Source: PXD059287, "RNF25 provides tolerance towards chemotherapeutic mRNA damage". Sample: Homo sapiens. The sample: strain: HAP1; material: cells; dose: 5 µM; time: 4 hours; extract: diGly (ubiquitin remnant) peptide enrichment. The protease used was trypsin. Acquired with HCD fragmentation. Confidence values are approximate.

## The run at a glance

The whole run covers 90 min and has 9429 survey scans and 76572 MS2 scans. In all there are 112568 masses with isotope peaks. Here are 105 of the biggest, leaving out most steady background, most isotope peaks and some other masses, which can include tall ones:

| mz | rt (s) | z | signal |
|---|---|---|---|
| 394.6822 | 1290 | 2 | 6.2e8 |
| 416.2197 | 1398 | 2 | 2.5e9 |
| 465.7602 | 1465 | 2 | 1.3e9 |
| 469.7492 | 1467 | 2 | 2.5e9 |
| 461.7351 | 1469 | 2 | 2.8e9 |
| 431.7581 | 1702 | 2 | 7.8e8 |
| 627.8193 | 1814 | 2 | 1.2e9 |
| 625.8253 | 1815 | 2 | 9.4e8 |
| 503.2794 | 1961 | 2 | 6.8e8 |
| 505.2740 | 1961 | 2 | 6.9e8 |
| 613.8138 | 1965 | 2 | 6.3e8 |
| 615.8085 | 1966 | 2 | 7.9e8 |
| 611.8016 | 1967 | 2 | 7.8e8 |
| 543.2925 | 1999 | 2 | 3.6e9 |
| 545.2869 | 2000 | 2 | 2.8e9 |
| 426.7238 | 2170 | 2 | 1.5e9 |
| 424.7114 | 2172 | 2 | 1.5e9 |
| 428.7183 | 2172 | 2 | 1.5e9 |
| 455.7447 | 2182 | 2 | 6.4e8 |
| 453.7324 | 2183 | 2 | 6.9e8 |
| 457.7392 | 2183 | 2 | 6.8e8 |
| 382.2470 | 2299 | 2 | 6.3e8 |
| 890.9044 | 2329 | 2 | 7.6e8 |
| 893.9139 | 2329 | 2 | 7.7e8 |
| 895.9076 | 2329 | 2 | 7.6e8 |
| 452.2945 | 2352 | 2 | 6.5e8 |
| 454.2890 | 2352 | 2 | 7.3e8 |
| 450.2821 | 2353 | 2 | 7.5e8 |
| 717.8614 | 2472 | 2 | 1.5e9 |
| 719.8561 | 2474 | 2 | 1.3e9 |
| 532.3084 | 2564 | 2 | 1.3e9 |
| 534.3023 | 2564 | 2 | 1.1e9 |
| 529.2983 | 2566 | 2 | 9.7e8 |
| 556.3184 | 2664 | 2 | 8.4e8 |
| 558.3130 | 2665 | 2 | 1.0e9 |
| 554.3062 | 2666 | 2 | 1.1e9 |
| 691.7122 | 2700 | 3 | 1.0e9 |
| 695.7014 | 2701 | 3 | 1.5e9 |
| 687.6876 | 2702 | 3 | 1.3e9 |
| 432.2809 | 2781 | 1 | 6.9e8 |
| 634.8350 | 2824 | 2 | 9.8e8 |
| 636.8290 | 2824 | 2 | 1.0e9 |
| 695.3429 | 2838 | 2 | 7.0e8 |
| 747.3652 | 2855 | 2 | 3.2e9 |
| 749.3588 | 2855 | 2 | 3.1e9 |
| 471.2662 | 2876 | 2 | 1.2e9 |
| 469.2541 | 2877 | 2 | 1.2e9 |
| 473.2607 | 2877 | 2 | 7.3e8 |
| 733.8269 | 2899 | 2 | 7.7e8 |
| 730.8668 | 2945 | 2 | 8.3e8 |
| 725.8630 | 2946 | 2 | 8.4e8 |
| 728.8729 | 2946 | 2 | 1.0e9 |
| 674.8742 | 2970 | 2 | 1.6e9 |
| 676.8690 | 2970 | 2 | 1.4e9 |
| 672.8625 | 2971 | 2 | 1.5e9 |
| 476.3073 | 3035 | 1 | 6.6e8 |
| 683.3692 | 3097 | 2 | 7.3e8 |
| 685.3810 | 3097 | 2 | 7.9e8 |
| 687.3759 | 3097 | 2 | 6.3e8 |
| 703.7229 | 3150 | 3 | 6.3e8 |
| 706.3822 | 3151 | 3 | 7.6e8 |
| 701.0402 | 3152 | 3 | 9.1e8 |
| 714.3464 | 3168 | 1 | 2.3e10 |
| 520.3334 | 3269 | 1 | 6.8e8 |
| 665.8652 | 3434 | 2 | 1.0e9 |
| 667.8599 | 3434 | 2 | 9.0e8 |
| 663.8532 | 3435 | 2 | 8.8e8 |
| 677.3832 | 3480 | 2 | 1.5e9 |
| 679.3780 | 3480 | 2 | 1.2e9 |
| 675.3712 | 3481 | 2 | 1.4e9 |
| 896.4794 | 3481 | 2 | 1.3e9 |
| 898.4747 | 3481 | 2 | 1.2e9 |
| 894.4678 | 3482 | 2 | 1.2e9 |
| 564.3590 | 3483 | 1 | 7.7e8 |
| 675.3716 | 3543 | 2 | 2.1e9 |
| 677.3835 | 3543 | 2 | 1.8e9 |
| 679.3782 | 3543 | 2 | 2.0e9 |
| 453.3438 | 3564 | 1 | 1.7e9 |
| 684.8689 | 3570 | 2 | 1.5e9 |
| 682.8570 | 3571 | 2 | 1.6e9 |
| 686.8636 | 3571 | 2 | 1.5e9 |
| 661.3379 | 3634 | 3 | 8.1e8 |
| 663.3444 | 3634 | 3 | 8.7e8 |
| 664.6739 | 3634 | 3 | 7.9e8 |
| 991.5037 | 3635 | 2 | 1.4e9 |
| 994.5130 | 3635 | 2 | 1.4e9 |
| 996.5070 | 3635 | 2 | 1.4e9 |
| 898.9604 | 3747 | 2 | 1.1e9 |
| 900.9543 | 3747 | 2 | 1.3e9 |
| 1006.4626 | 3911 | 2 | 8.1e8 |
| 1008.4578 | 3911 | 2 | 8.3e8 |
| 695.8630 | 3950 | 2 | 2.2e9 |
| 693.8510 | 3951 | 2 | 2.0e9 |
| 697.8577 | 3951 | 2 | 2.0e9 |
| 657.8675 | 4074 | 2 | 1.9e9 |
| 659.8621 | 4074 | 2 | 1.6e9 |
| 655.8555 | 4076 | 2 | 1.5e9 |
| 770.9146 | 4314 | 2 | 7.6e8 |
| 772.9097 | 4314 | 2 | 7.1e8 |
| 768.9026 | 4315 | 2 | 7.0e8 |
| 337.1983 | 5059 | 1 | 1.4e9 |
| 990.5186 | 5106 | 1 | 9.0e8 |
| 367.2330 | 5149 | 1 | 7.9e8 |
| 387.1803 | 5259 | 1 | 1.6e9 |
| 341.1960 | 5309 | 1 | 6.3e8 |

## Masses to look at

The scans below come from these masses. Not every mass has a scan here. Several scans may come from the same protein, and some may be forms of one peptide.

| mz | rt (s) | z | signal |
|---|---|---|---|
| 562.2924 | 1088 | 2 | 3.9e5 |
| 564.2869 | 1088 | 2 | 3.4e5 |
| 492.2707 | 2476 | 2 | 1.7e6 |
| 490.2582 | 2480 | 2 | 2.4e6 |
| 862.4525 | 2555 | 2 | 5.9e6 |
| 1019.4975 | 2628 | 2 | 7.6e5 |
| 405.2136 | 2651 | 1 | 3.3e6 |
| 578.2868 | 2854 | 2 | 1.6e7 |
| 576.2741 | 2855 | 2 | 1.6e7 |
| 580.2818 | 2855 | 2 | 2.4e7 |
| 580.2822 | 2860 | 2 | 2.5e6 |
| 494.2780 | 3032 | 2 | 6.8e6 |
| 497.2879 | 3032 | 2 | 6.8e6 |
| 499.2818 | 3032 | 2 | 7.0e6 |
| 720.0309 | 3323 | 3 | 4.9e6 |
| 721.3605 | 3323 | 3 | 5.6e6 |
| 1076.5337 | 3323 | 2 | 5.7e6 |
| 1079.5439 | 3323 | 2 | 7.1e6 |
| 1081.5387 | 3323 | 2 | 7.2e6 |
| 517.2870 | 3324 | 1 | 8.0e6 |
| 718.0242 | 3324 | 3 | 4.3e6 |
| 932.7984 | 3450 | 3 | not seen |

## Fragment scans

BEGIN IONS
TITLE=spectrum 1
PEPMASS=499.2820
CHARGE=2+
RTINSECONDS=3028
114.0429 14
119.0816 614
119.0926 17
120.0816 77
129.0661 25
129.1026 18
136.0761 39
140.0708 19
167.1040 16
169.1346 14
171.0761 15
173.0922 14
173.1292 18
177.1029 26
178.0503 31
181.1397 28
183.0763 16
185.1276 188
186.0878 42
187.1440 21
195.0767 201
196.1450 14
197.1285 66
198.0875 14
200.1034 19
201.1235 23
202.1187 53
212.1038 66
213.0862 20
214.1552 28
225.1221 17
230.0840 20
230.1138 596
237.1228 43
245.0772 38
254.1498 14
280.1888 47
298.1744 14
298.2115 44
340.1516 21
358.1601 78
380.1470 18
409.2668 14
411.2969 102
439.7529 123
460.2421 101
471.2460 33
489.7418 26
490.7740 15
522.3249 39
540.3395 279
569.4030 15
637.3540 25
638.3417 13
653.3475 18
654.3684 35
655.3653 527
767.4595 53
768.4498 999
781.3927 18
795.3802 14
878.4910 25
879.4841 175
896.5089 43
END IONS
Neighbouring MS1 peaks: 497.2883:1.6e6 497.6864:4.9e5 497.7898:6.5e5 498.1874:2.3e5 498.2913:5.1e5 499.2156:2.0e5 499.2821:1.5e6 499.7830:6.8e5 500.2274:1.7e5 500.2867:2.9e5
Putative peptide: TQIDELLR[+10.0083]
Chance of being right: 99%
Source protein: TATA element modulatory factor (TMF1, P82094)
Peak assignments:
y1 185.1276
y2 298.2115
y3 411.2969
y4 540.3395
y5 655.3653
y6 768.4498
y7 896.5089
b2 230.1138
y4-H2O 522.3249
y5-H2O 637.3540
y5-NH3 638.3417
y7-H2O 878.4910
y7-NH3 879.4841
y7-H2O++ 439.7529
b2-H2O 212.1038
b2-NH3 213.0862
a2 202.1187
precursor-NH3++ 490.7740
internal-DE 245.0772
internal-IDE-H2O 340.1516
internal-IDE 358.1601
internal-IDEL 471.2460

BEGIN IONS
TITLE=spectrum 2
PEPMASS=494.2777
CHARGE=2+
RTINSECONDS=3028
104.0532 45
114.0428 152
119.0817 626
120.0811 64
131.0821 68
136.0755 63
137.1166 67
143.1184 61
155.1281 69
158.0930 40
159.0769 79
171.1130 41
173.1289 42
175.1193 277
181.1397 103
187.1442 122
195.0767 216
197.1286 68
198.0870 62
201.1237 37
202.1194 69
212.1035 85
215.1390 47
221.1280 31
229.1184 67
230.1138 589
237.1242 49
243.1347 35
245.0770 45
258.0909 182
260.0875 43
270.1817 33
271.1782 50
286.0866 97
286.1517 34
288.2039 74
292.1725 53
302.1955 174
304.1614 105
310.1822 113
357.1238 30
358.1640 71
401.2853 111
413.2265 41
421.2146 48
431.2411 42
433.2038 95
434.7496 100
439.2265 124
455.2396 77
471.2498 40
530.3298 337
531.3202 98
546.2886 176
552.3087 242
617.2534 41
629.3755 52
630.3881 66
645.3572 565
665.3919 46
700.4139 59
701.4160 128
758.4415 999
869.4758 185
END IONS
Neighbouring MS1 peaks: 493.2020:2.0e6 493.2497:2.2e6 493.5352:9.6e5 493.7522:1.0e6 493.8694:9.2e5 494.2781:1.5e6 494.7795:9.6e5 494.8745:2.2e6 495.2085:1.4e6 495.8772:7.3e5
Against scan 1, this peptide measures about 10.01 Da lighter. The peaks in common include scan 1's b2. Moved by the same mass: that scan's y1 to 175.1193, y2 to 288.2039, y3 to 401.2853, y4 to 530.3298, y5 to 645.3572.
Putative peptide: TQIDELLR
Chance of being right: 99%
Source protein: TATA element modulatory factor (TMF1, P82094)
Peak assignments:
y1 175.1193
y2 288.2039
y3 401.2853
y4 530.3298
y5 645.3572
y6 758.4415
b2 230.1138
y1-NH3 158.0930
y2-NH3 271.1782
y7-NH3 869.4758
y7-H2O++ 434.7496
b2-H2O 212.1035
a2 202.1194
internal-ID-CO 201.1237
internal-EL-CO 215.1390
internal-ID 229.1184
internal-EL 243.1347
internal-DE 245.0770
internal-IDE 358.1640

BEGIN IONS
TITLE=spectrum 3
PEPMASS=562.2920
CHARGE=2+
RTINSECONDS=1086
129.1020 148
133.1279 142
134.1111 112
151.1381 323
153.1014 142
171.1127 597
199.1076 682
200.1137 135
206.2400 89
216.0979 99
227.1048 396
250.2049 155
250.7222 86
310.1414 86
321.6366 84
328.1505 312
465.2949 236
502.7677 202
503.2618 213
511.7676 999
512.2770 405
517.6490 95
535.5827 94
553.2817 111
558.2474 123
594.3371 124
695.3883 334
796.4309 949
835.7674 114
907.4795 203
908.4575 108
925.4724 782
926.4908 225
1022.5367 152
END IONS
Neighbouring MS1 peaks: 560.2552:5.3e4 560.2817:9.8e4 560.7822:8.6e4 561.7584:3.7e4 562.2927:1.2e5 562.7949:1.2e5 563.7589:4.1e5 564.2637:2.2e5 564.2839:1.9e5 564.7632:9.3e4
Putative peptide: TPETTESQVK[+4.0251]
Chance of being right: 99%
Source protein: TATA element modulatory factor (TMF1, P82094)
Peak assignments:
y1 151.1381
y2 250.2049
y4 465.2949
y5 594.3371
y6 695.3883
y7 796.4309
y8 925.4724
y9 1022.5367
y9++ 511.7676
b2 199.1076
b3 328.1505
y1-H2O 133.1279
y1-NH3 134.1111
y8-H2O 907.4795
y8-NH3 908.4575
y9-H2O++ 502.7677
y9-NH3++ 503.2618
b3-H2O 310.1414
a2 171.1127
precursor-H2O++ 553.2817
internal-SQ 216.0979

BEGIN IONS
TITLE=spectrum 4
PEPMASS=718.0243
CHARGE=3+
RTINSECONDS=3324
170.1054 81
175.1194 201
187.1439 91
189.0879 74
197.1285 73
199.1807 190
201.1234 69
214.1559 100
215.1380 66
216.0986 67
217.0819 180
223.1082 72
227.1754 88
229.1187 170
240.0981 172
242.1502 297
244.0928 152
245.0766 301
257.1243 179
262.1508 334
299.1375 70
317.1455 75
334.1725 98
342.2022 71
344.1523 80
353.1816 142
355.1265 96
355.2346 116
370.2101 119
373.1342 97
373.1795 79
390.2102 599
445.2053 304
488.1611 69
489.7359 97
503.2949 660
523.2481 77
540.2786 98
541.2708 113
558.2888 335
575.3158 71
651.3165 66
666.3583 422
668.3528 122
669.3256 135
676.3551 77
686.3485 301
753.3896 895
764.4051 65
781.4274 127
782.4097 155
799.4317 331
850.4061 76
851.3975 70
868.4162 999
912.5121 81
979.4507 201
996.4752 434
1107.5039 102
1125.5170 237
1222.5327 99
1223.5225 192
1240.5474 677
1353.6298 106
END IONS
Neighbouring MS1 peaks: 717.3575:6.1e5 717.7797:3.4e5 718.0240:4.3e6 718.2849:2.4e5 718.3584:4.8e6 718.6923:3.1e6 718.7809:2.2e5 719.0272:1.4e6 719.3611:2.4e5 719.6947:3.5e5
Putative peptide: TSQQLQLIDEQDSYIQSR
Chance of being right: 99%
Source protein: Syntaxin-5 (STX5, Q13190)
Peak assignments:
y1 175.1194
y2 262.1508
y3 390.2102
y4 503.2949
y5 666.3583
y6 753.3896
y7 868.4162
y8 996.4752
y9 1125.5170
y10 1240.5474
y11 1353.6298
b2 189.0879
b3 317.1455
b4 445.2053
b5 558.2888
b6 686.3485
b7 799.4317
b8 912.5121
y3-NH3 373.1795
y7-H2O 850.4061
y7-NH3 851.3975
y8-NH3 979.4507
y8-H2O++ 489.7359
y9-H2O 1107.5039
y10-H2O 1222.5327
y10-NH3 1223.5225
b3-H2O 299.1375
b5-H2O 540.2786
b6-NH3 669.3256
b7-H2O 781.4274
b7-NH3 782.4097
internal-LI-CO 199.1807
internal-ID-CO 201.1234
internal-QL-CO 214.1559
internal-SQ 216.0986
internal-DE-CO 217.0819
internal-LI 227.1754
internal-ID 229.1187
internal-QL 242.1502
internal-QD 244.0928
internal-DE 245.0766
internal-QQ 257.1243
internal-LID 342.2022
internal-DEQ-H2O 355.1265
internal-LQL 355.2346
internal-QQL 370.2101
internal-DEQ 373.1342
internal-DEQD 488.1611

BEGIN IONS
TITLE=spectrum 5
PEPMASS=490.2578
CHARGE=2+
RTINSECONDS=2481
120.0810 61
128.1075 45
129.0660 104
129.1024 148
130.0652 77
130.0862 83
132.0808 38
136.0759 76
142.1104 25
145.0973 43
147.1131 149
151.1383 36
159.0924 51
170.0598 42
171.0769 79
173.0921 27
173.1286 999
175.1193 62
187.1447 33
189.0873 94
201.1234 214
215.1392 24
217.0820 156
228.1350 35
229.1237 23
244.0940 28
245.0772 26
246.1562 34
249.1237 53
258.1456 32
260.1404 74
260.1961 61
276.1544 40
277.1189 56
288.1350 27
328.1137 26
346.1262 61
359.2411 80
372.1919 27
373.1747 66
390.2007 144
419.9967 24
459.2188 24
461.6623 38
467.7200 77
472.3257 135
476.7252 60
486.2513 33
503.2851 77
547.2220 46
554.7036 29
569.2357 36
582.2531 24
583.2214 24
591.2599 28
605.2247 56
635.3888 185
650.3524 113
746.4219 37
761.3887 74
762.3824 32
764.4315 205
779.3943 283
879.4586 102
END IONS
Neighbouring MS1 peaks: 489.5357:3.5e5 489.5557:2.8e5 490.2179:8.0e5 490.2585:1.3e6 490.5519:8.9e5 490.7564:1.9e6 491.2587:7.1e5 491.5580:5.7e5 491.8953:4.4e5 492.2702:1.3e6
Putative peptide: TVEFLNEK
Chance of being right: 99%
Source protein: TATA element modulatory factor (TMF1, P82094)
Peak assignments:
y1 147.1131
y2 276.1544
y3 390.2007
y4 503.2851
y5 650.3524
y6 779.3943
b2 201.1234
y1-H2O 129.1024
y1-NH3 130.0862
y2-H2O 258.1456
y3-H2O 372.1919
y3-NH3 373.1747
y4-NH3 486.2513
y6-H2O 761.3887
b4-H2O 459.2188
a2 173.1286
internal-LN 228.1350
internal-NE 244.0940
internal-EF-CO 249.1237
internal-EF 277.1189
F immonium 120.0810

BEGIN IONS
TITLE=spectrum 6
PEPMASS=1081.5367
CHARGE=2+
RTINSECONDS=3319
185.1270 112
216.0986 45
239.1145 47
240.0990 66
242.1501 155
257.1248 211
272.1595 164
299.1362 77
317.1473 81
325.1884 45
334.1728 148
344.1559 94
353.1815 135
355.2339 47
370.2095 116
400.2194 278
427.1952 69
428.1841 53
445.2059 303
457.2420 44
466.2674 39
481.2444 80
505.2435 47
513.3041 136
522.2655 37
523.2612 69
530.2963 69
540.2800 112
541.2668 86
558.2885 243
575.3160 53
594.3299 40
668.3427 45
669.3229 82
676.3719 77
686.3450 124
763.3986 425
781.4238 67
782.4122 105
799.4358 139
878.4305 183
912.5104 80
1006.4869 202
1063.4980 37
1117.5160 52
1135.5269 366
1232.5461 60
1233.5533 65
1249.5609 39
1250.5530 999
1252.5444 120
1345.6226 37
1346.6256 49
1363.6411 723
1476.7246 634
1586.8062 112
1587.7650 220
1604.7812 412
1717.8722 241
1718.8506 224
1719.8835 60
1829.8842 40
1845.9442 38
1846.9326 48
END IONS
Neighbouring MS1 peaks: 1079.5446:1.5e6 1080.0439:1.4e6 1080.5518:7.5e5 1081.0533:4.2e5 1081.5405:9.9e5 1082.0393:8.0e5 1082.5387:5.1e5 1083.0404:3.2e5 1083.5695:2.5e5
Compared with scan 4, the neutral mass is about 10.01 Da heavier. Shared peaks include that scan's b3, b4, b5, b6, b7 and b8. Moved by the same mass: that scan's y1 to 185.1270, y2 to 272.1595, y3 to 400.2194, y4 to 513.3041, y5 to 676.3719.
Putative peptide: TSQQLQLIDEQDSYIQSR[+10.0083]
Chance of being right: 99%
Source protein: Syntaxin-5 (STX5, Q13190)
Peak assignments:
y1 185.1270
y2 272.1595
y3 400.2194
y4 513.3041
y5 676.3719
y6 763.3986
y7 878.4305
y8 1006.4869
y9 1135.5269
y10 1250.5530
y11 1363.6411
y12 1476.7246
y13 1604.7812
y14 1717.8722
y15 1845.9442
b3 317.1473
b4 445.2059
b5 558.2885
b6 686.3450
b7 799.4358
b8 912.5104
y9-H2O 1117.5160
y10-H2O 1232.5461
y11-H2O 1345.6226
y11-NH3 1346.6256
y13-NH3 1587.7650
b3-H2O 299.1362
b4-H2O 427.1952
b4-NH3 428.1841
b5-H2O 540.2800
b5-NH3 541.2668
b6-H2O 668.3427
b6-NH3 669.3229
b7-H2O 781.4238
b7-NH3 782.4122
a5 530.2963
internal-SQ 216.0986
internal-QL 242.1501
internal-QQ 257.1248
internal-SQQ 344.1559
internal-LQL 355.2339
internal-QQL 370.2095
internal-SQQL 457.2420
y10-H2O isotope 1233.5533
y15 isotope 1846.9326

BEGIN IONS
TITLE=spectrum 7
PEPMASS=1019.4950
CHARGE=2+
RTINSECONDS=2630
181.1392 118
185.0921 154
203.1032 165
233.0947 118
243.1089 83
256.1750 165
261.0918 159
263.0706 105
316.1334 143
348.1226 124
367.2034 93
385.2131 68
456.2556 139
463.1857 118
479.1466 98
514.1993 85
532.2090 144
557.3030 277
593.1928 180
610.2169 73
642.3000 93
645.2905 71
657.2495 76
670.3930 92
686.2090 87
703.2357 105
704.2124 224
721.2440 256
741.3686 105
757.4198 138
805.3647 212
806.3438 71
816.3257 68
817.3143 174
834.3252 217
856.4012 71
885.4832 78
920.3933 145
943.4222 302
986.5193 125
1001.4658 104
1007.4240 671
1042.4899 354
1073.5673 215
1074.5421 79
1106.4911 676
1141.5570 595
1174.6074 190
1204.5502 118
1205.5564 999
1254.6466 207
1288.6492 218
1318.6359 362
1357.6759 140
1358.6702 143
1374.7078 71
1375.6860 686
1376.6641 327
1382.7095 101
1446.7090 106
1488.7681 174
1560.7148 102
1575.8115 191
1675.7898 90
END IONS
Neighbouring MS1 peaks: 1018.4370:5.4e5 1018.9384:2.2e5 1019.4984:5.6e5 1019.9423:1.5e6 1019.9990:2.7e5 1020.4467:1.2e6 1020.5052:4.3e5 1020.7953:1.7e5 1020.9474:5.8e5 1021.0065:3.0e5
Putative peptide: TTMESISNTSTQSLTAETK[+8.0142]
Chance of being right: 99%
Source protein: TATA element modulatory factor (TMF1, P82094)
Peak assignments:
y2 256.1750
y3 385.2131
y4 456.2556
y5 557.3030
y6 670.3930
y7 757.4198
y8 885.4832
y9 986.5193
y10 1073.5673
y11 1174.6074
y12 1288.6492
y13 1375.6860
y14 1488.7681
y15 1575.8115
b2 203.1032
b4 463.1857
y3-H2O 367.2034
y13-H2O 1357.6759
y13-NH3 1358.6702
b2-H2O 185.0921
b3-H2O 316.1334
b5-H2O 532.2090
b6-H2O 645.2905
internal-MES 348.1226

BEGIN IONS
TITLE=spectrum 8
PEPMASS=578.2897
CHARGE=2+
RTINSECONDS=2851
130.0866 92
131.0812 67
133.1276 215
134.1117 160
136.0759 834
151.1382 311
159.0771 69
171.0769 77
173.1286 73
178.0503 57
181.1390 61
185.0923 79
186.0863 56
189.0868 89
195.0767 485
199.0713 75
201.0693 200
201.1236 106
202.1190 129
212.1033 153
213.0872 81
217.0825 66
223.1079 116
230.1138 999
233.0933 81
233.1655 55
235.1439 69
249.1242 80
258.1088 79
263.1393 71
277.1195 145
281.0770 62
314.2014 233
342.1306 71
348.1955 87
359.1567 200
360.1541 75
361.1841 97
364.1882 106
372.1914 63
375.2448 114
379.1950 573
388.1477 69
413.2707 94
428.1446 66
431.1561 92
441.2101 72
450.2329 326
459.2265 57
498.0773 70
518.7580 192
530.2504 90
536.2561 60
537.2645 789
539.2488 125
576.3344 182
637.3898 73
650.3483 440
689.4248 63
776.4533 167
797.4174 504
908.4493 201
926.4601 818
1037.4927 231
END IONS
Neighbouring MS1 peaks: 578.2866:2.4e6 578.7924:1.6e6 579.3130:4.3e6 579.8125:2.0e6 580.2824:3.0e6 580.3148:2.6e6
Putative peptide: TQEFLSAC[+125.0477]K[+4.0251]
Chance of being right: 90%
Source protein: Syntaxin-5 (STX5, Q13190)
Peak assignments:
y1 151.1382
y2 379.1950
y3 450.2329
y4 537.2645
y5 650.3483
y6 797.4174
y7 926.4601
b2 230.1138
b3 359.1567
y1-H2O 133.1276
y1-NH3 134.1117
y2-H2O 361.1841
y7-H2O 908.4493
y8-NH3 1037.4927
y8-H2O++ 518.7580
b2-H2O 212.1033
b2-NH3 213.0872
b3-NH3 342.1306
a2 202.1190
internal-SA-CO 131.0812
internal-SA 159.0771
internal-LS-CO 173.1286
internal-LS 201.1236
internal-EF-CO 249.1242
internal-QE 258.1088
internal-EF 277.1195

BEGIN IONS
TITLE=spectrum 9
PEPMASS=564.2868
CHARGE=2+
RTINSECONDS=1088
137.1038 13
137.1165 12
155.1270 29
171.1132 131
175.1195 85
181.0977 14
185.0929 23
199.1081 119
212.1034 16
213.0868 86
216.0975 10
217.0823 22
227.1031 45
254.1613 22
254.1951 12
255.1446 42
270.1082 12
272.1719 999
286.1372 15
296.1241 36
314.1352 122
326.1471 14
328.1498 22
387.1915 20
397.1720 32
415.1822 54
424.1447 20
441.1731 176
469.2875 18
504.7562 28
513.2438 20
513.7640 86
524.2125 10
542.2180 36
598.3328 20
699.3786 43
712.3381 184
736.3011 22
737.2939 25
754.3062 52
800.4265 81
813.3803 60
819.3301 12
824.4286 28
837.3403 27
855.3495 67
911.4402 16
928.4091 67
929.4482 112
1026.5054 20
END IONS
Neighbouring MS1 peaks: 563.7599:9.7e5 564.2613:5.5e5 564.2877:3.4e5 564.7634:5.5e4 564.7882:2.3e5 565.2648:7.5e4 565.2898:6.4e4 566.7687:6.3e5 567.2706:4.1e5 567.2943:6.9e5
Against scan 3, the neutral mass is about 3.99 Da heavier. Shared peaks include scan 3's b2 and b3. Shifted by that mass: that scan's y1 to 155.1270, y2 to 254.1951, y4 to 469.2875, y5 to 598.3328, y6 to 699.3786.
Putative peptide: TPETTESQVK[+8.0142]
Chance of being right: 99%
Source protein: TATA element modulatory factor (TMF1, P82094)
Peak assignments:
y1 155.1270
y2 254.1951
y4 469.2875
y5 598.3328
y6 699.3786
y7 800.4265
y9++ 513.7640
b2 199.1081
b3 328.1498
y1-H2O 137.1165
y9-H2O++ 504.7562
b2-H2O 181.0977
a2 171.1132

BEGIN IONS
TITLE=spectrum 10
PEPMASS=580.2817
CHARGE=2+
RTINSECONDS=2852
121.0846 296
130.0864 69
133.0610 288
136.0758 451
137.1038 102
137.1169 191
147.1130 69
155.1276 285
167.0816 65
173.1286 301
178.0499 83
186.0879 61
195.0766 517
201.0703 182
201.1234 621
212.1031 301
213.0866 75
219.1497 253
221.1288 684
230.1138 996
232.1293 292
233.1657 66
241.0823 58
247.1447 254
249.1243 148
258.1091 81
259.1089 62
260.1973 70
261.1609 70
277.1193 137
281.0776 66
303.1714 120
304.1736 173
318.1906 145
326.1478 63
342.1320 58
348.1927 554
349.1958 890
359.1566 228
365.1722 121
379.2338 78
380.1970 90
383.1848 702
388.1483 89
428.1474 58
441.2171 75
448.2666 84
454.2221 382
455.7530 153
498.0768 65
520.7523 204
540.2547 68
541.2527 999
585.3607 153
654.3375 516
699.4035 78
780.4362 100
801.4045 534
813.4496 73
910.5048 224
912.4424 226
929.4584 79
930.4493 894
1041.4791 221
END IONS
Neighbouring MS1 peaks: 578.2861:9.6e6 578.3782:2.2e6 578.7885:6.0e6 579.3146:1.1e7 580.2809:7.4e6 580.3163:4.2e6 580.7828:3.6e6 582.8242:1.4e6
Relative to scan 8, the neutral mass is about 3.98 Da heavier. Shared peaks include scan 8's b2 and b3. Moved by the same mass: that scan's y1 to 155.1276, y2 to 383.1848, y3 to 454.2221, y4 to 541.2527, y5 to 654.3375.
Putative peptide: TQEFLSAC[+125.0477]K[+8.0142]
Chance of being right: 90%
Source protein: Syntaxin-5 (STX5, Q13190)
Peak assignments:
y1 155.1276
y2 383.1848
y3 454.2221
y4 541.2527
y5 654.3375
y6 801.4045
y7 930.4493
b2 230.1138
b3 359.1566
y1-H2O 137.1169
y2-H2O 365.1722
y7-H2O 912.4424
y8-NH3 1041.4791
y8-H2O++ 520.7523
b2-H2O 212.1031
b2-NH3 213.0866
b3-NH3 342.1320
internal-LS-CO 173.1286
internal-LS 201.1234
internal-FL-CO 233.1657
internal-EF-CO 249.1243
internal-QE 258.1091
internal-EF-H2O 259.1089
internal-FL 261.1609
internal-EF 277.1193
internal-FLS 348.1927

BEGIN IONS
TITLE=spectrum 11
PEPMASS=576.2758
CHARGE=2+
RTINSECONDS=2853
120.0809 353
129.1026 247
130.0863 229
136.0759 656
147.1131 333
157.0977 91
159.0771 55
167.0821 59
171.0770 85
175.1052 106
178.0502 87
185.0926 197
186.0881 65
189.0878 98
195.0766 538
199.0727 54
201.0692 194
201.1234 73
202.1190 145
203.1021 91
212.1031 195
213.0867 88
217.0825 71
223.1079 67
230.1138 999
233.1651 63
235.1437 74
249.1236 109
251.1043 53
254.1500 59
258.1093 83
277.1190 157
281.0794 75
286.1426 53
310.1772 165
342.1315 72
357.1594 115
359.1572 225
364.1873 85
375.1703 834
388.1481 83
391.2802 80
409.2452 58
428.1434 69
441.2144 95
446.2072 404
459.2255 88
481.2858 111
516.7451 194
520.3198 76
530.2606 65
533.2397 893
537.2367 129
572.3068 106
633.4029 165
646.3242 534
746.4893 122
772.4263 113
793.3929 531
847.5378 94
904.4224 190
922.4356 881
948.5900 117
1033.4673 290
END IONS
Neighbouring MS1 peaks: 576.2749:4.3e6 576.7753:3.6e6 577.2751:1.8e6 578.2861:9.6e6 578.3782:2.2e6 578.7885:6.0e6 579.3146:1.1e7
Relative to scan 8, the neutral mass is about 4.03 Da lighter. Recurring here: that scan's b2 and b3. Moved by the same mass: scan 8's y1 to 147.1131, y2 to 375.1703, y3 to 446.2072, y4 to 533.2397, y5 to 646.3242.
Putative peptide: TQEFLSAC[+125.0477]K
Chance of being right: 90%
Source protein: Syntaxin-5 (STX5, Q13190)
Peak assignments:
y1 147.1131
y2 375.1703
y3 446.2072
y4 533.2397
y5 646.3242
y6 793.3929
y7 922.4356
b2 230.1138
b3 359.1572
y1-H2O 129.1026
y1-NH3 130.0863
y2-H2O 357.1594
y7-H2O 904.4224
y8-NH3 1033.4673
y8-H2O++ 516.7451
b2-H2O 212.1031
b2-NH3 213.0867
b3-NH3 342.1315
a2 202.1190
internal-SA 159.0771
internal-LS 201.1234
internal-EF-CO 249.1236
internal-QE 258.1093
internal-EF 277.1190
F immonium 120.0809

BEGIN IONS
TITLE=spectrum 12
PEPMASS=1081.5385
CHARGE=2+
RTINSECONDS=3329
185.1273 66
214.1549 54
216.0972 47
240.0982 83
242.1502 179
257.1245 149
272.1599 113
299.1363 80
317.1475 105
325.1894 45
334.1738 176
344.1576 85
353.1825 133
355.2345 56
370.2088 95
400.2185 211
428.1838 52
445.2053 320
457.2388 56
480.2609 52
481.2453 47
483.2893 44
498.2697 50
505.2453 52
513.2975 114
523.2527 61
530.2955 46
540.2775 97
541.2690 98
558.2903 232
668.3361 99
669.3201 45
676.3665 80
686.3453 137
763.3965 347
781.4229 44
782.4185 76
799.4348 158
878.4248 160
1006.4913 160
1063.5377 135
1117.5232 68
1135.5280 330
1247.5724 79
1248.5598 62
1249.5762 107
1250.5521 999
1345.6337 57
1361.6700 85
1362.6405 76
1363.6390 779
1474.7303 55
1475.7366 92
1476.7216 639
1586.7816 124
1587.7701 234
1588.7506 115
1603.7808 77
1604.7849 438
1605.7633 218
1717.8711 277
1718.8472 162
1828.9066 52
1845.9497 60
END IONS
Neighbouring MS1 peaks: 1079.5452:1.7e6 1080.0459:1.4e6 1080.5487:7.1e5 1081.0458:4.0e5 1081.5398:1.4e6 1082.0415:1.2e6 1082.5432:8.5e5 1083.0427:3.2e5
Same precursor as scan 6 and at about the same time. Shared peaks include that scan's y7, y8, y9, y10, y11, y12, y13 and y14.
Putative peptide: TSQQLQLIDEQDSYIQSR[+10.0083]
Chance of being right: 99%
Source protein: Syntaxin-5 (STX5, Q13190)
Peak assignments:
y1 185.1273
y2 272.1599
y3 400.2185
y4 513.2975
y5 676.3665
y6 763.3965
y7 878.4248
y8 1006.4913
y9 1135.5280
y10 1250.5521
y11 1363.6390
y12 1476.7216
y13 1604.7849
y14 1717.8711
b3 317.1475
b4 445.2053
b5 558.2903
b6 686.3453
b7 799.4348
y9-H2O 1117.5232
y11-H2O 1345.6337
y13-H2O 1586.7816
y13-NH3 1587.7701
y15-NH3 1828.9066
b3-H2O 299.1363
b4-NH3 428.1838
b5-H2O 540.2775
b5-NH3 541.2690
b6-H2O 668.3361
b6-NH3 669.3201
b7-H2O 781.4229
a5 530.2955
internal-QL-CO 214.1549
internal-SQ 216.0972
internal-QL 242.1502
internal-QQ 257.1245
internal-SQQ 344.1576
internal-LQL 355.2345
internal-QQL 370.2088
internal-SQQL 457.2388
internal-QQLQ 498.2697

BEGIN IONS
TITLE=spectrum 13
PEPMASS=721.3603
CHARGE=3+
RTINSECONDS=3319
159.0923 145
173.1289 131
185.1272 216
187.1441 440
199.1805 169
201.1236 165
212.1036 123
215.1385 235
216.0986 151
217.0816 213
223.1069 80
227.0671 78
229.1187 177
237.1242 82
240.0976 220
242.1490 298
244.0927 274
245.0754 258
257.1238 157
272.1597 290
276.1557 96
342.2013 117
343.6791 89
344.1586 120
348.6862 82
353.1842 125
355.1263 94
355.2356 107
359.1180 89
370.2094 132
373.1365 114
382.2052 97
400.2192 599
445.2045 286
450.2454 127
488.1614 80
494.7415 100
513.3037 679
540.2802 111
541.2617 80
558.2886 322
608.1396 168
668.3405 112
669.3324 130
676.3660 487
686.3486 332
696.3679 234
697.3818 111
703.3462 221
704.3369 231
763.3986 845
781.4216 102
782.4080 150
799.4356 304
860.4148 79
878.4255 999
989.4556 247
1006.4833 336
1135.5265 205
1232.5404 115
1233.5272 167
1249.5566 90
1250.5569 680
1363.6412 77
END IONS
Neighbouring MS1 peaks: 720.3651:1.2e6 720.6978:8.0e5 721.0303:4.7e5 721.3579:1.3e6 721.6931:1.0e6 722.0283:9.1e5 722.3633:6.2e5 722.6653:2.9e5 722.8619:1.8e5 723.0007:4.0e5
Same neutral mass as scan 6, in a different charge state and at about the same time. The peaks in common include that scan's y4, y5, y6, y7, y8, y9, y10 and y11.
Putative peptide: TSQQLQLIDEQDSYIQSR[+10.0083]
Chance of being right: 99%
Source protein: Syntaxin-5 (STX5, Q13190)
Peak assignments:
y1 185.1272
y2 272.1597
y3 400.2192
y4 513.3037
y5 676.3660
y6 763.3986
y6++ 382.2052
y7 878.4255
y8 1006.4833
y9 1135.5265
y10 1250.5569
y11 1363.6412
b4 445.2045
b5 558.2886
b6 686.3486
b7 799.4356
y7-H2O 860.4148
y8-NH3 989.4556
y8-H2O++ 494.7415
y10-H2O 1232.5404
y10-NH3 1233.5272
b5-H2O 540.2802
b5-NH3 541.2617
b6-H2O 668.3405
b7-H2O 781.4216
b7-NH3 782.4080
internal-ID-CO 201.1236
internal-SQ 216.0986
internal-DE-CO 217.0816
internal-DE-H2O 227.0671
internal-ID 229.1187
internal-QL 242.1490
internal-QD 244.0927
internal-DE 245.0754
internal-QQ 257.1238
internal-LID 342.2013
internal-SQQ 344.1586
internal-DEQ-H2O 355.1263
internal-LQL 355.2356
internal-QQL 370.2094
internal-DEQ 373.1365
internal-DEQD 488.1614

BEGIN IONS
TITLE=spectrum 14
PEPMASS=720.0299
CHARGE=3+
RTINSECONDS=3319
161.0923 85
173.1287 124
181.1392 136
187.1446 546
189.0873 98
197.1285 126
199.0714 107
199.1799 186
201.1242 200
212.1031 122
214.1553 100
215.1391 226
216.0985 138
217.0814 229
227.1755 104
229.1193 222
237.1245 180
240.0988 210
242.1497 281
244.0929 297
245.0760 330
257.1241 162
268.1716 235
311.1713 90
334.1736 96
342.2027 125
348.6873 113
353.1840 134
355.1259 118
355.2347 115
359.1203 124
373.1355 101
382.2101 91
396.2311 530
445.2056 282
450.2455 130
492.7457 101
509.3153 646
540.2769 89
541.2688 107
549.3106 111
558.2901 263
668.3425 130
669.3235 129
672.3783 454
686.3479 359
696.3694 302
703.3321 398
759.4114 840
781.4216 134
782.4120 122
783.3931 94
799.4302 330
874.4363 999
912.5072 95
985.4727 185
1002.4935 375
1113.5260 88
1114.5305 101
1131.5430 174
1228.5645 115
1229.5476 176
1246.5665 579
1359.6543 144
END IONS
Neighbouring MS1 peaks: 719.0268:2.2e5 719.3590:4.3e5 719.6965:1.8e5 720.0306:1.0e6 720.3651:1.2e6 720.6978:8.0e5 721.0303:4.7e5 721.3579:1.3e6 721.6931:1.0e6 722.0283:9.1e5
Relative to scan 4, this peptide measures about 6.02 Da heavier. Recurring here: scan 4's b2, b4, b5, b6 and b7. Shifted by that mass: scan 4's y1 to 181.1392, y2 to 268.1716, y3 to 396.2311, y4 to 509.3153, y5 to 672.3783.
Putative peptide: TSQQLQLIDEQDSYIQSR[+6.0201]
Chance of being right: 99%
Source protein: Syntaxin-5 (STX5, Q13190)
Peak assignments:
y1 181.1392
y2 268.1716
y3 396.2311
y4 509.3153
y5 672.3783
y6 759.4114
y7 874.4363
y8 1002.4935
y9 1131.5430
y10 1246.5665
y11 1359.6543
b2 189.0873
b4 445.2056
b5 558.2901
b6 686.3479
b7 799.4302
y8-NH3 985.4727
y8-H2O++ 492.7457
y9-H2O 1113.5260
y10-H2O 1228.5645
y10-NH3 1229.5476
b5-H2O 540.2769
b6-H2O 668.3425
b6-NH3 669.3235
b7-H2O 781.4216
b7-NH3 782.4120
a2 161.0923
internal-LI-CO 199.1799
internal-ID-CO 201.1242
internal-QL-CO 214.1553
internal-SQ 216.0985
internal-DE-CO 217.0814
internal-LI 227.1755
internal-ID 229.1193
internal-QL 242.1497
internal-QD 244.0929
internal-DE 245.0760
internal-QQ 257.1241
internal-LID 342.2027
internal-DEQ-H2O 355.1259
internal-LQL 355.2347
internal-DEQ 373.1355
y9-H2O isotope 1114.5305

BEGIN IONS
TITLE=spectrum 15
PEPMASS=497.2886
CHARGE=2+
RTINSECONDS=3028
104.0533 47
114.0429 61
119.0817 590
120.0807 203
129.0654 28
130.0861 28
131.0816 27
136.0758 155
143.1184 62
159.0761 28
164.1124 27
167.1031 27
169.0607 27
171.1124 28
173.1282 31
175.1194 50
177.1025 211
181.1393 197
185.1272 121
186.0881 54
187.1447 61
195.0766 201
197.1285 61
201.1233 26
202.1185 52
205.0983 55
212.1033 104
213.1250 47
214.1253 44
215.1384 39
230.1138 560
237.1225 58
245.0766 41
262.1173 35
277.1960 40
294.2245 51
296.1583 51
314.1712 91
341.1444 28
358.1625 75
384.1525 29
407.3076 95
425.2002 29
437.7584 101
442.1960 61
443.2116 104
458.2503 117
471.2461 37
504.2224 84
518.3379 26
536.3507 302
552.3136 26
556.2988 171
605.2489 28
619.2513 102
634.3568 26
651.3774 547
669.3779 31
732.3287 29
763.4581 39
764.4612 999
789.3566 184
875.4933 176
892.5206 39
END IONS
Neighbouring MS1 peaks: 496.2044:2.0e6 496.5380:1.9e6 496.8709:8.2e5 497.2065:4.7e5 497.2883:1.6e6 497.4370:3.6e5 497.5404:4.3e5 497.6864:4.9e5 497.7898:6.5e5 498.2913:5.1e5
Compared with scan 2, this peptide measures about 6.02 Da heavier. Recurring here: that scan's b2. Moved by the same mass: that scan's y1 to 181.1393, y2 to 294.2245, y3 to 407.3076, y4 to 536.3507, y5 to 651.3774.
Putative peptide: TQIDELLR[+6.0201]
Chance of being right: 99%
Source protein: TATA element modulatory factor (TMF1, P82094)
Peak assignments:
y1 181.1393
y2 294.2245
y3 407.3076
y4 536.3507
y5 651.3774
y6 764.4612
y7 892.5206
b2 230.1138
y1-NH3 164.1124
y2-NH3 277.1960
y4-H2O 518.3379
y5-NH3 634.3568
y7-NH3 875.4933
y7-H2O++ 437.7584
b2-H2O 212.1033
a2 202.1185
internal-DE 245.0766
internal-IDE 358.1625
internal-IDEL 471.2461

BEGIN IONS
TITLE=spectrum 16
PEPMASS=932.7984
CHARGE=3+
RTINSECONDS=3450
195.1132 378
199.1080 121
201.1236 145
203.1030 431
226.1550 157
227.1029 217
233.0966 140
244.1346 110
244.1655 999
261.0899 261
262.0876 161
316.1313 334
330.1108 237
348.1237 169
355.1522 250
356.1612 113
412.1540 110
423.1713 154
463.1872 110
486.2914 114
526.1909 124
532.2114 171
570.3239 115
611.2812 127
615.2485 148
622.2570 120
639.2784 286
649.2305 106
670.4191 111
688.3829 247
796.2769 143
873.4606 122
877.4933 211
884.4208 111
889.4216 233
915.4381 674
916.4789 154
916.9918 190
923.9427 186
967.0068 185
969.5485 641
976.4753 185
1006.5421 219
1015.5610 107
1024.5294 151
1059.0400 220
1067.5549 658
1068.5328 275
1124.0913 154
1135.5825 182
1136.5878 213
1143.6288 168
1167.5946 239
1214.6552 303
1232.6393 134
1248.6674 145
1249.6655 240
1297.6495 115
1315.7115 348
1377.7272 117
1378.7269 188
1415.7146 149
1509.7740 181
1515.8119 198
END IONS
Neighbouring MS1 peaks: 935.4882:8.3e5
Relative to scan 7, this peptide measures about 758.40 Da heavier. Shared peaks include scan 7's b2 and b4. Shifted by that mass: scan 7's y3 to 1143.6288 (y10 here), y4 to 1214.6552 (y11 here), y5 to 1315.7115 (y12 here), y7 to 1515.8119 (y14 here).
Putative peptide: TTMESISNTSTQSLTAETKDIALEPK
Chance of being right: 99%
Source protein: TATA element modulatory factor (TMF1, P82094)
Peak assignments:
y2 244.1655
y4 486.2914
y6 670.4191
y10 1143.6288
y11 1214.6552
y12 1315.7115
y14 1515.8119
y17++ 916.4789
y18++ 967.0068
y20++ 1067.5549
y21++ 1124.0913
y22++ 1167.5946
y24++ 1297.6495
b2 203.1030
b4 463.1872
y2-H2O 226.1550
y20-NH3++ 1059.0400
b3-H2O 316.1313
b5-H2O 532.2114
internal-MES-H2O 330.1108
internal-MES 348.1237

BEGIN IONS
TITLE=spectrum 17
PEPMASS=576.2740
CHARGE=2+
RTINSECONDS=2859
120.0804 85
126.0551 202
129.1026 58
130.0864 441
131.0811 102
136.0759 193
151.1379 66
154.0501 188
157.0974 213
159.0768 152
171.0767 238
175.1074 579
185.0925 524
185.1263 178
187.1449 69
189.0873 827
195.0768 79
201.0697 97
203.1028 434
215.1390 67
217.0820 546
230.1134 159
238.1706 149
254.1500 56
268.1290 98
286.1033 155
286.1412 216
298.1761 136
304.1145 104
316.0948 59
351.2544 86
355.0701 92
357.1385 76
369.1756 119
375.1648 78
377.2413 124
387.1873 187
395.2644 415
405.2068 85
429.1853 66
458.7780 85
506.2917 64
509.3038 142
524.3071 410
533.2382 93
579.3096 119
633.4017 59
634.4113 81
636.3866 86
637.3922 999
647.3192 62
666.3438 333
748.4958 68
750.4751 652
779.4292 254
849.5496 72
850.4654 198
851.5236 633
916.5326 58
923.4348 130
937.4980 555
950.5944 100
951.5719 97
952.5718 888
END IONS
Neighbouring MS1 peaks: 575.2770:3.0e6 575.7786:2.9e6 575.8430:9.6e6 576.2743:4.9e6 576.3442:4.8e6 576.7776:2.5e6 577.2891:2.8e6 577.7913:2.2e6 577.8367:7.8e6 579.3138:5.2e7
Same precursor as scan 11 and at about the same time. Shared peaks include that scan's b2, y2 and y4.
Putative peptide: TQEFLSAC[+125.0477]K
Chance of being right: 90%
Source protein: Syntaxin-5 (STX5, Q13190)
Peak assignments:
y2 375.1648
y4 533.2382
b2 230.1134
y1-H2O 129.1026
y1-NH3 130.0864
y3-NH3 429.1853
F immonium 120.0804

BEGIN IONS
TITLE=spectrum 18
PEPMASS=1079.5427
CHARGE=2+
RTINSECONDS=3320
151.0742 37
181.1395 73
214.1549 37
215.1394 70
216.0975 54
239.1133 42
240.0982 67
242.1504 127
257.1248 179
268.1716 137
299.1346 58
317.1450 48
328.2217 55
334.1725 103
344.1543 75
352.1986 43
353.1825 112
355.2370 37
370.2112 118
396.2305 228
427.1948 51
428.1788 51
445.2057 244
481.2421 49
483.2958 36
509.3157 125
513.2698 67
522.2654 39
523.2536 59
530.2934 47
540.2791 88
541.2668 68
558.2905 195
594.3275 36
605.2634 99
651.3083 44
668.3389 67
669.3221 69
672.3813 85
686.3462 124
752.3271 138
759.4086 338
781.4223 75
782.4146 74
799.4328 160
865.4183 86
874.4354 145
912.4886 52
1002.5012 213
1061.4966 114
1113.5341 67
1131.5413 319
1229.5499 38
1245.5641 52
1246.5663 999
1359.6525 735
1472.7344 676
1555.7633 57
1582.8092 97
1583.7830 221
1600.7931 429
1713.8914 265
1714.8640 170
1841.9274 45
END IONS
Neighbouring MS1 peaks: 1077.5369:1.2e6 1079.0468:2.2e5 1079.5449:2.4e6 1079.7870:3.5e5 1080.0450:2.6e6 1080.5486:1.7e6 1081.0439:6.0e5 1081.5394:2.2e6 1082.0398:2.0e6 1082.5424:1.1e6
Same neutral mass as scan 14, in a different charge state and at about the same time. The peaks in common include scan 14's y4, y5, y6, y7, y8, y9, y10 and y11.
Putative peptide: TSQQLQLIDEQDSYIQSR[+6.0201]
Chance of being right: 99%
Source protein: Syntaxin-5 (STX5, Q13190)
Peak assignments:
y1 181.1395
y2 268.1716
y3 396.2305
y4 509.3157
y5 672.3813
y6 759.4086
y7 874.4354
y8 1002.5012
y9 1131.5413
y10 1246.5663
y11 1359.6525
y12 1472.7344
y13 1600.7931
y14 1713.8914
y15 1841.9274
b3 317.1450
b4 445.2057
b5 558.2905
b6 686.3462
b7 799.4328
y9-H2O 1113.5341
y10-NH3 1229.5499
y13-NH3 1583.7830
b3-H2O 299.1346
b4-H2O 427.1948
b4-NH3 428.1788
b5-H2O 540.2791
b5-NH3 541.2668
b6-H2O 668.3389
b6-NH3 669.3221
b7-H2O 781.4223
b7-NH3 782.4146
a5 530.2934
internal-QL-CO 214.1549
internal-SQ 216.0975
internal-QL 242.1504
internal-QQ 257.1248
internal-SQQ 344.1543
internal-LQL 355.2370
internal-QQL 370.2112
internal-QLQL 483.2958

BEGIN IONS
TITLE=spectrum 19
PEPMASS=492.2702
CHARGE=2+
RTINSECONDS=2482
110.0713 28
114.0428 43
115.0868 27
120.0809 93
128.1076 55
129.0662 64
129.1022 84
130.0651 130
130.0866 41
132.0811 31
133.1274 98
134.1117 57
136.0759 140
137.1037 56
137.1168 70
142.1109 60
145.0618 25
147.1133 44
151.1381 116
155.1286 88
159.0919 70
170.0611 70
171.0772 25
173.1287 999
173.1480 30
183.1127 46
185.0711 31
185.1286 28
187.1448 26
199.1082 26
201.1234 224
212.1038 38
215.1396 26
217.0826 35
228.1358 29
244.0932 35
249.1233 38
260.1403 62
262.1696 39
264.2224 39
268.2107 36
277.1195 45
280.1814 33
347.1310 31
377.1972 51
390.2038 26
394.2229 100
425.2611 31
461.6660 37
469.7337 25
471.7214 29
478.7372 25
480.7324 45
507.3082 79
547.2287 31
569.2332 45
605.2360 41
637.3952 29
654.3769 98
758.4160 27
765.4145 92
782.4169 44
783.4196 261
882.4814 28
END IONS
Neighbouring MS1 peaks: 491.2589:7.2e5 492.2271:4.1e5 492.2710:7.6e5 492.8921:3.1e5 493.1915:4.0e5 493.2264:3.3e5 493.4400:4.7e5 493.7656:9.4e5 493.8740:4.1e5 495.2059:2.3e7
Compared with scan 5, the neutral mass is about 4.02 Da heavier. The peaks in common include scan 5's b2. Shifted by that mass: that scan's y1 to 151.1381, y2 to 280.1814, y3 to 394.2229, y4 to 507.3082, y5 to 654.3769.
Putative peptide: TVEFLNEK[+4.0251]
Chance of being right: 99%
Source protein: TATA element modulatory factor (TMF1, P82094)
Peak assignments:
y1 151.1381
y2 280.1814
y3 394.2229
y4 507.3082
y5 654.3769
y6 783.4196
y7 882.4814
b2 201.1234
y1-H2O 133.1274
y1-NH3 134.1117
y2-H2O 262.1696
y3-NH3 377.1972
y6-H2O 765.4145
b2-H2O 183.1127
a2 173.1287
internal-LN 228.1358
internal-NE 244.0932
internal-EF-CO 249.1233
internal-EF 277.1195
internal-EFL 390.2038
F immonium 120.0809

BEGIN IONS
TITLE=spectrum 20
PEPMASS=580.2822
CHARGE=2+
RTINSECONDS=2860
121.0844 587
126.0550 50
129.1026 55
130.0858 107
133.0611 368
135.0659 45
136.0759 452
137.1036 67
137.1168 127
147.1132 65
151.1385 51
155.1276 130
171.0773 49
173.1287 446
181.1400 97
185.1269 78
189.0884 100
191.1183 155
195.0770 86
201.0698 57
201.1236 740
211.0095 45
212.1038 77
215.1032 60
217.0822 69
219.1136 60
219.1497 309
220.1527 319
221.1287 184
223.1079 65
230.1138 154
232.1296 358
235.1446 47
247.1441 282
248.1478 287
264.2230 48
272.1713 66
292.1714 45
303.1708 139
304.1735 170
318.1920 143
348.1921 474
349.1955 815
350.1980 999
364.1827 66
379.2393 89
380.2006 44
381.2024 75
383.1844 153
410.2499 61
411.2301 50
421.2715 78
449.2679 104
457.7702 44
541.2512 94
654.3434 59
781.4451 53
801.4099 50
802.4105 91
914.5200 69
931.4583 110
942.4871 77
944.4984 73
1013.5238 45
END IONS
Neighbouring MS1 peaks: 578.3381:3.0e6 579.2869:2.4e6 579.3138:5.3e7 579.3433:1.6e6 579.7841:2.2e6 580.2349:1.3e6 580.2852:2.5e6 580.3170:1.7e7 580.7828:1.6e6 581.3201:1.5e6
Same precursor as scan 10 and at about the same time. Recurring here: scan 10's b2, y1, y2, y4, y5 and y6.
Putative peptide: TQEFLSAC[+125.0477]K[+8.0142]
Chance of being right: 85%
Source protein: Syntaxin-5 (STX5, Q13190)
Peak assignments:
y1 155.1276
y2 383.1844
y4 541.2512
y5 654.3434
y6 801.4099
b2 230.1138
y1-H2O 137.1168
b2-H2O 212.1038

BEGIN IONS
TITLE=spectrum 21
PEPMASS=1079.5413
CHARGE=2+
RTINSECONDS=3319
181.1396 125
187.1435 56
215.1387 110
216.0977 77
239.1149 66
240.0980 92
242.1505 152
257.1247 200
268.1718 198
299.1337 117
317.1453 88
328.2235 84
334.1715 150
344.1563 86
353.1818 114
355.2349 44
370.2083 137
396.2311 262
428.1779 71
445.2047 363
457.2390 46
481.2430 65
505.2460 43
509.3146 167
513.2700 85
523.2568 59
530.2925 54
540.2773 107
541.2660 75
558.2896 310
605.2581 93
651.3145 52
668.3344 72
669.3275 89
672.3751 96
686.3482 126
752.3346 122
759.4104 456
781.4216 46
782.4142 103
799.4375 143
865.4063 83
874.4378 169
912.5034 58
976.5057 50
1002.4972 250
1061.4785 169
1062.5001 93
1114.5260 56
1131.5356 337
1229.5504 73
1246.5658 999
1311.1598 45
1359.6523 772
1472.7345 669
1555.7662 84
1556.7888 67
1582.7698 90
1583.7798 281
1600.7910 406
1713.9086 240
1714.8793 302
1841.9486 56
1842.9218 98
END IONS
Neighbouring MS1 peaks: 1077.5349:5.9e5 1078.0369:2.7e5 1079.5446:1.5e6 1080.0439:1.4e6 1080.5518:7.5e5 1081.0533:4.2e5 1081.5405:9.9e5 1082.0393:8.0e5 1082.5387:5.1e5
The same neutral mass as scan 14, in a different charge state and at about the same time. The peaks in common include that scan's y4, y5, y6, y7, y8, y9, y10 and y11.
Putative peptide: TSQQLQLIDEQDSYIQSR[+6.0201]
Chance of being right: 99%
Source protein: Syntaxin-5 (STX5, Q13190)
Peak assignments:
y1 181.1396
y2 268.1718
y3 396.2311
y4 509.3146
y5 672.3751
y6 759.4104
y7 874.4378
y8 1002.4972
y9 1131.5356
y10 1246.5658
y11 1359.6523
y12 1472.7345
y13 1600.7910
y15 1841.9486
b3 317.1453
b4 445.2047
b5 558.2896
b6 686.3482
b7 799.4375
y10-NH3 1229.5504
y13-H2O 1582.7698
y13-NH3 1583.7798
b3-H2O 299.1337
b4-NH3 428.1779
b5-H2O 540.2773
b5-NH3 541.2660
b6-H2O 668.3344
b6-NH3 669.3275
b7-H2O 781.4216
a5 530.2925
internal-SQ 216.0977
internal-QL 242.1505
internal-QQ 257.1247
internal-SQQ 344.1563
internal-LQL 355.2349
internal-QQL 370.2083
internal-SQQL 457.2390

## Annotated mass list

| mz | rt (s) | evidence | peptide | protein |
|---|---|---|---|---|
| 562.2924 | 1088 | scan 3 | TPETTESQVK[+4.0251] | TMF1 |
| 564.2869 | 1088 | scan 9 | TPETTESQVK[+8.0142] | TMF1 |
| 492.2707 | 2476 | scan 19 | TVEFLNEK[+4.0251] | TMF1 |
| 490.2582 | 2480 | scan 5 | TVEFLNEK | TMF1 |
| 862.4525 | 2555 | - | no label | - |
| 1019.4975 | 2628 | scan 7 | TTMESISNTSTQSLTAETK[+8.0142] | TMF1 |
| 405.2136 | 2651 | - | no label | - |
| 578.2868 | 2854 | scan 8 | TQEFLSAC[+125.0477]K[+4.0251] | STX5 |
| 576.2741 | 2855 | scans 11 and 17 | TQEFLSAC[+125.0477]K | STX5 |
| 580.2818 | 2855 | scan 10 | TQEFLSAC[+125.0477]K[+8.0142] | STX5 |
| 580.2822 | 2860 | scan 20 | TQEFLSAC[+125.0477]K[+8.0142] | STX5 |
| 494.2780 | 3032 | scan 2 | TQIDELLR | TMF1 |
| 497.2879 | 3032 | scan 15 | TQIDELLR[+6.0201] | TMF1 |
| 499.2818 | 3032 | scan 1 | TQIDELLR[+10.0083] | TMF1 |
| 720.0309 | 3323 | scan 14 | TSQQLQLIDEQDSYIQSR[+6.0201] | STX5 |
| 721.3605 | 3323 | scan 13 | TSQQLQLIDEQDSYIQSR[+10.0083] | STX5 |
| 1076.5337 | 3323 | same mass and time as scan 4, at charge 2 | TSQQLQLIDEQDSYIQSR | STX5 |
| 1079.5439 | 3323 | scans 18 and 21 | TSQQLQLIDEQDSYIQSR[+6.0201] | STX5 |
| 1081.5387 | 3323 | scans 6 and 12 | TSQQLQLIDEQDSYIQSR[+10.0083] | STX5 |
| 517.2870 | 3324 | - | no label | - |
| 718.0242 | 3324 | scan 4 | TSQQLQLIDEQDSYIQSR | STX5 |
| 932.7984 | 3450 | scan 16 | TTMESISNTSTQSLTAETKDIALEPK | TMF1 |

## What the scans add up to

- Scans 1, 2, 3, 5, 7, 9, 15, 16 and 19: 5 peptides of TATA element modulatory factor (TMF1, P82094). These scans cover residues 144-153, 205-230, 450-457 and 1082-1089 of its 1093 residues.
- Scans 4, 6, 8, 10, 11, 12, 13, 14, 17, 18, 20 and 21: 2 peptides of Syntaxin-5 (STX5, Q13190). These scans cover residues 61-69 and 252-269 of its 355 residues.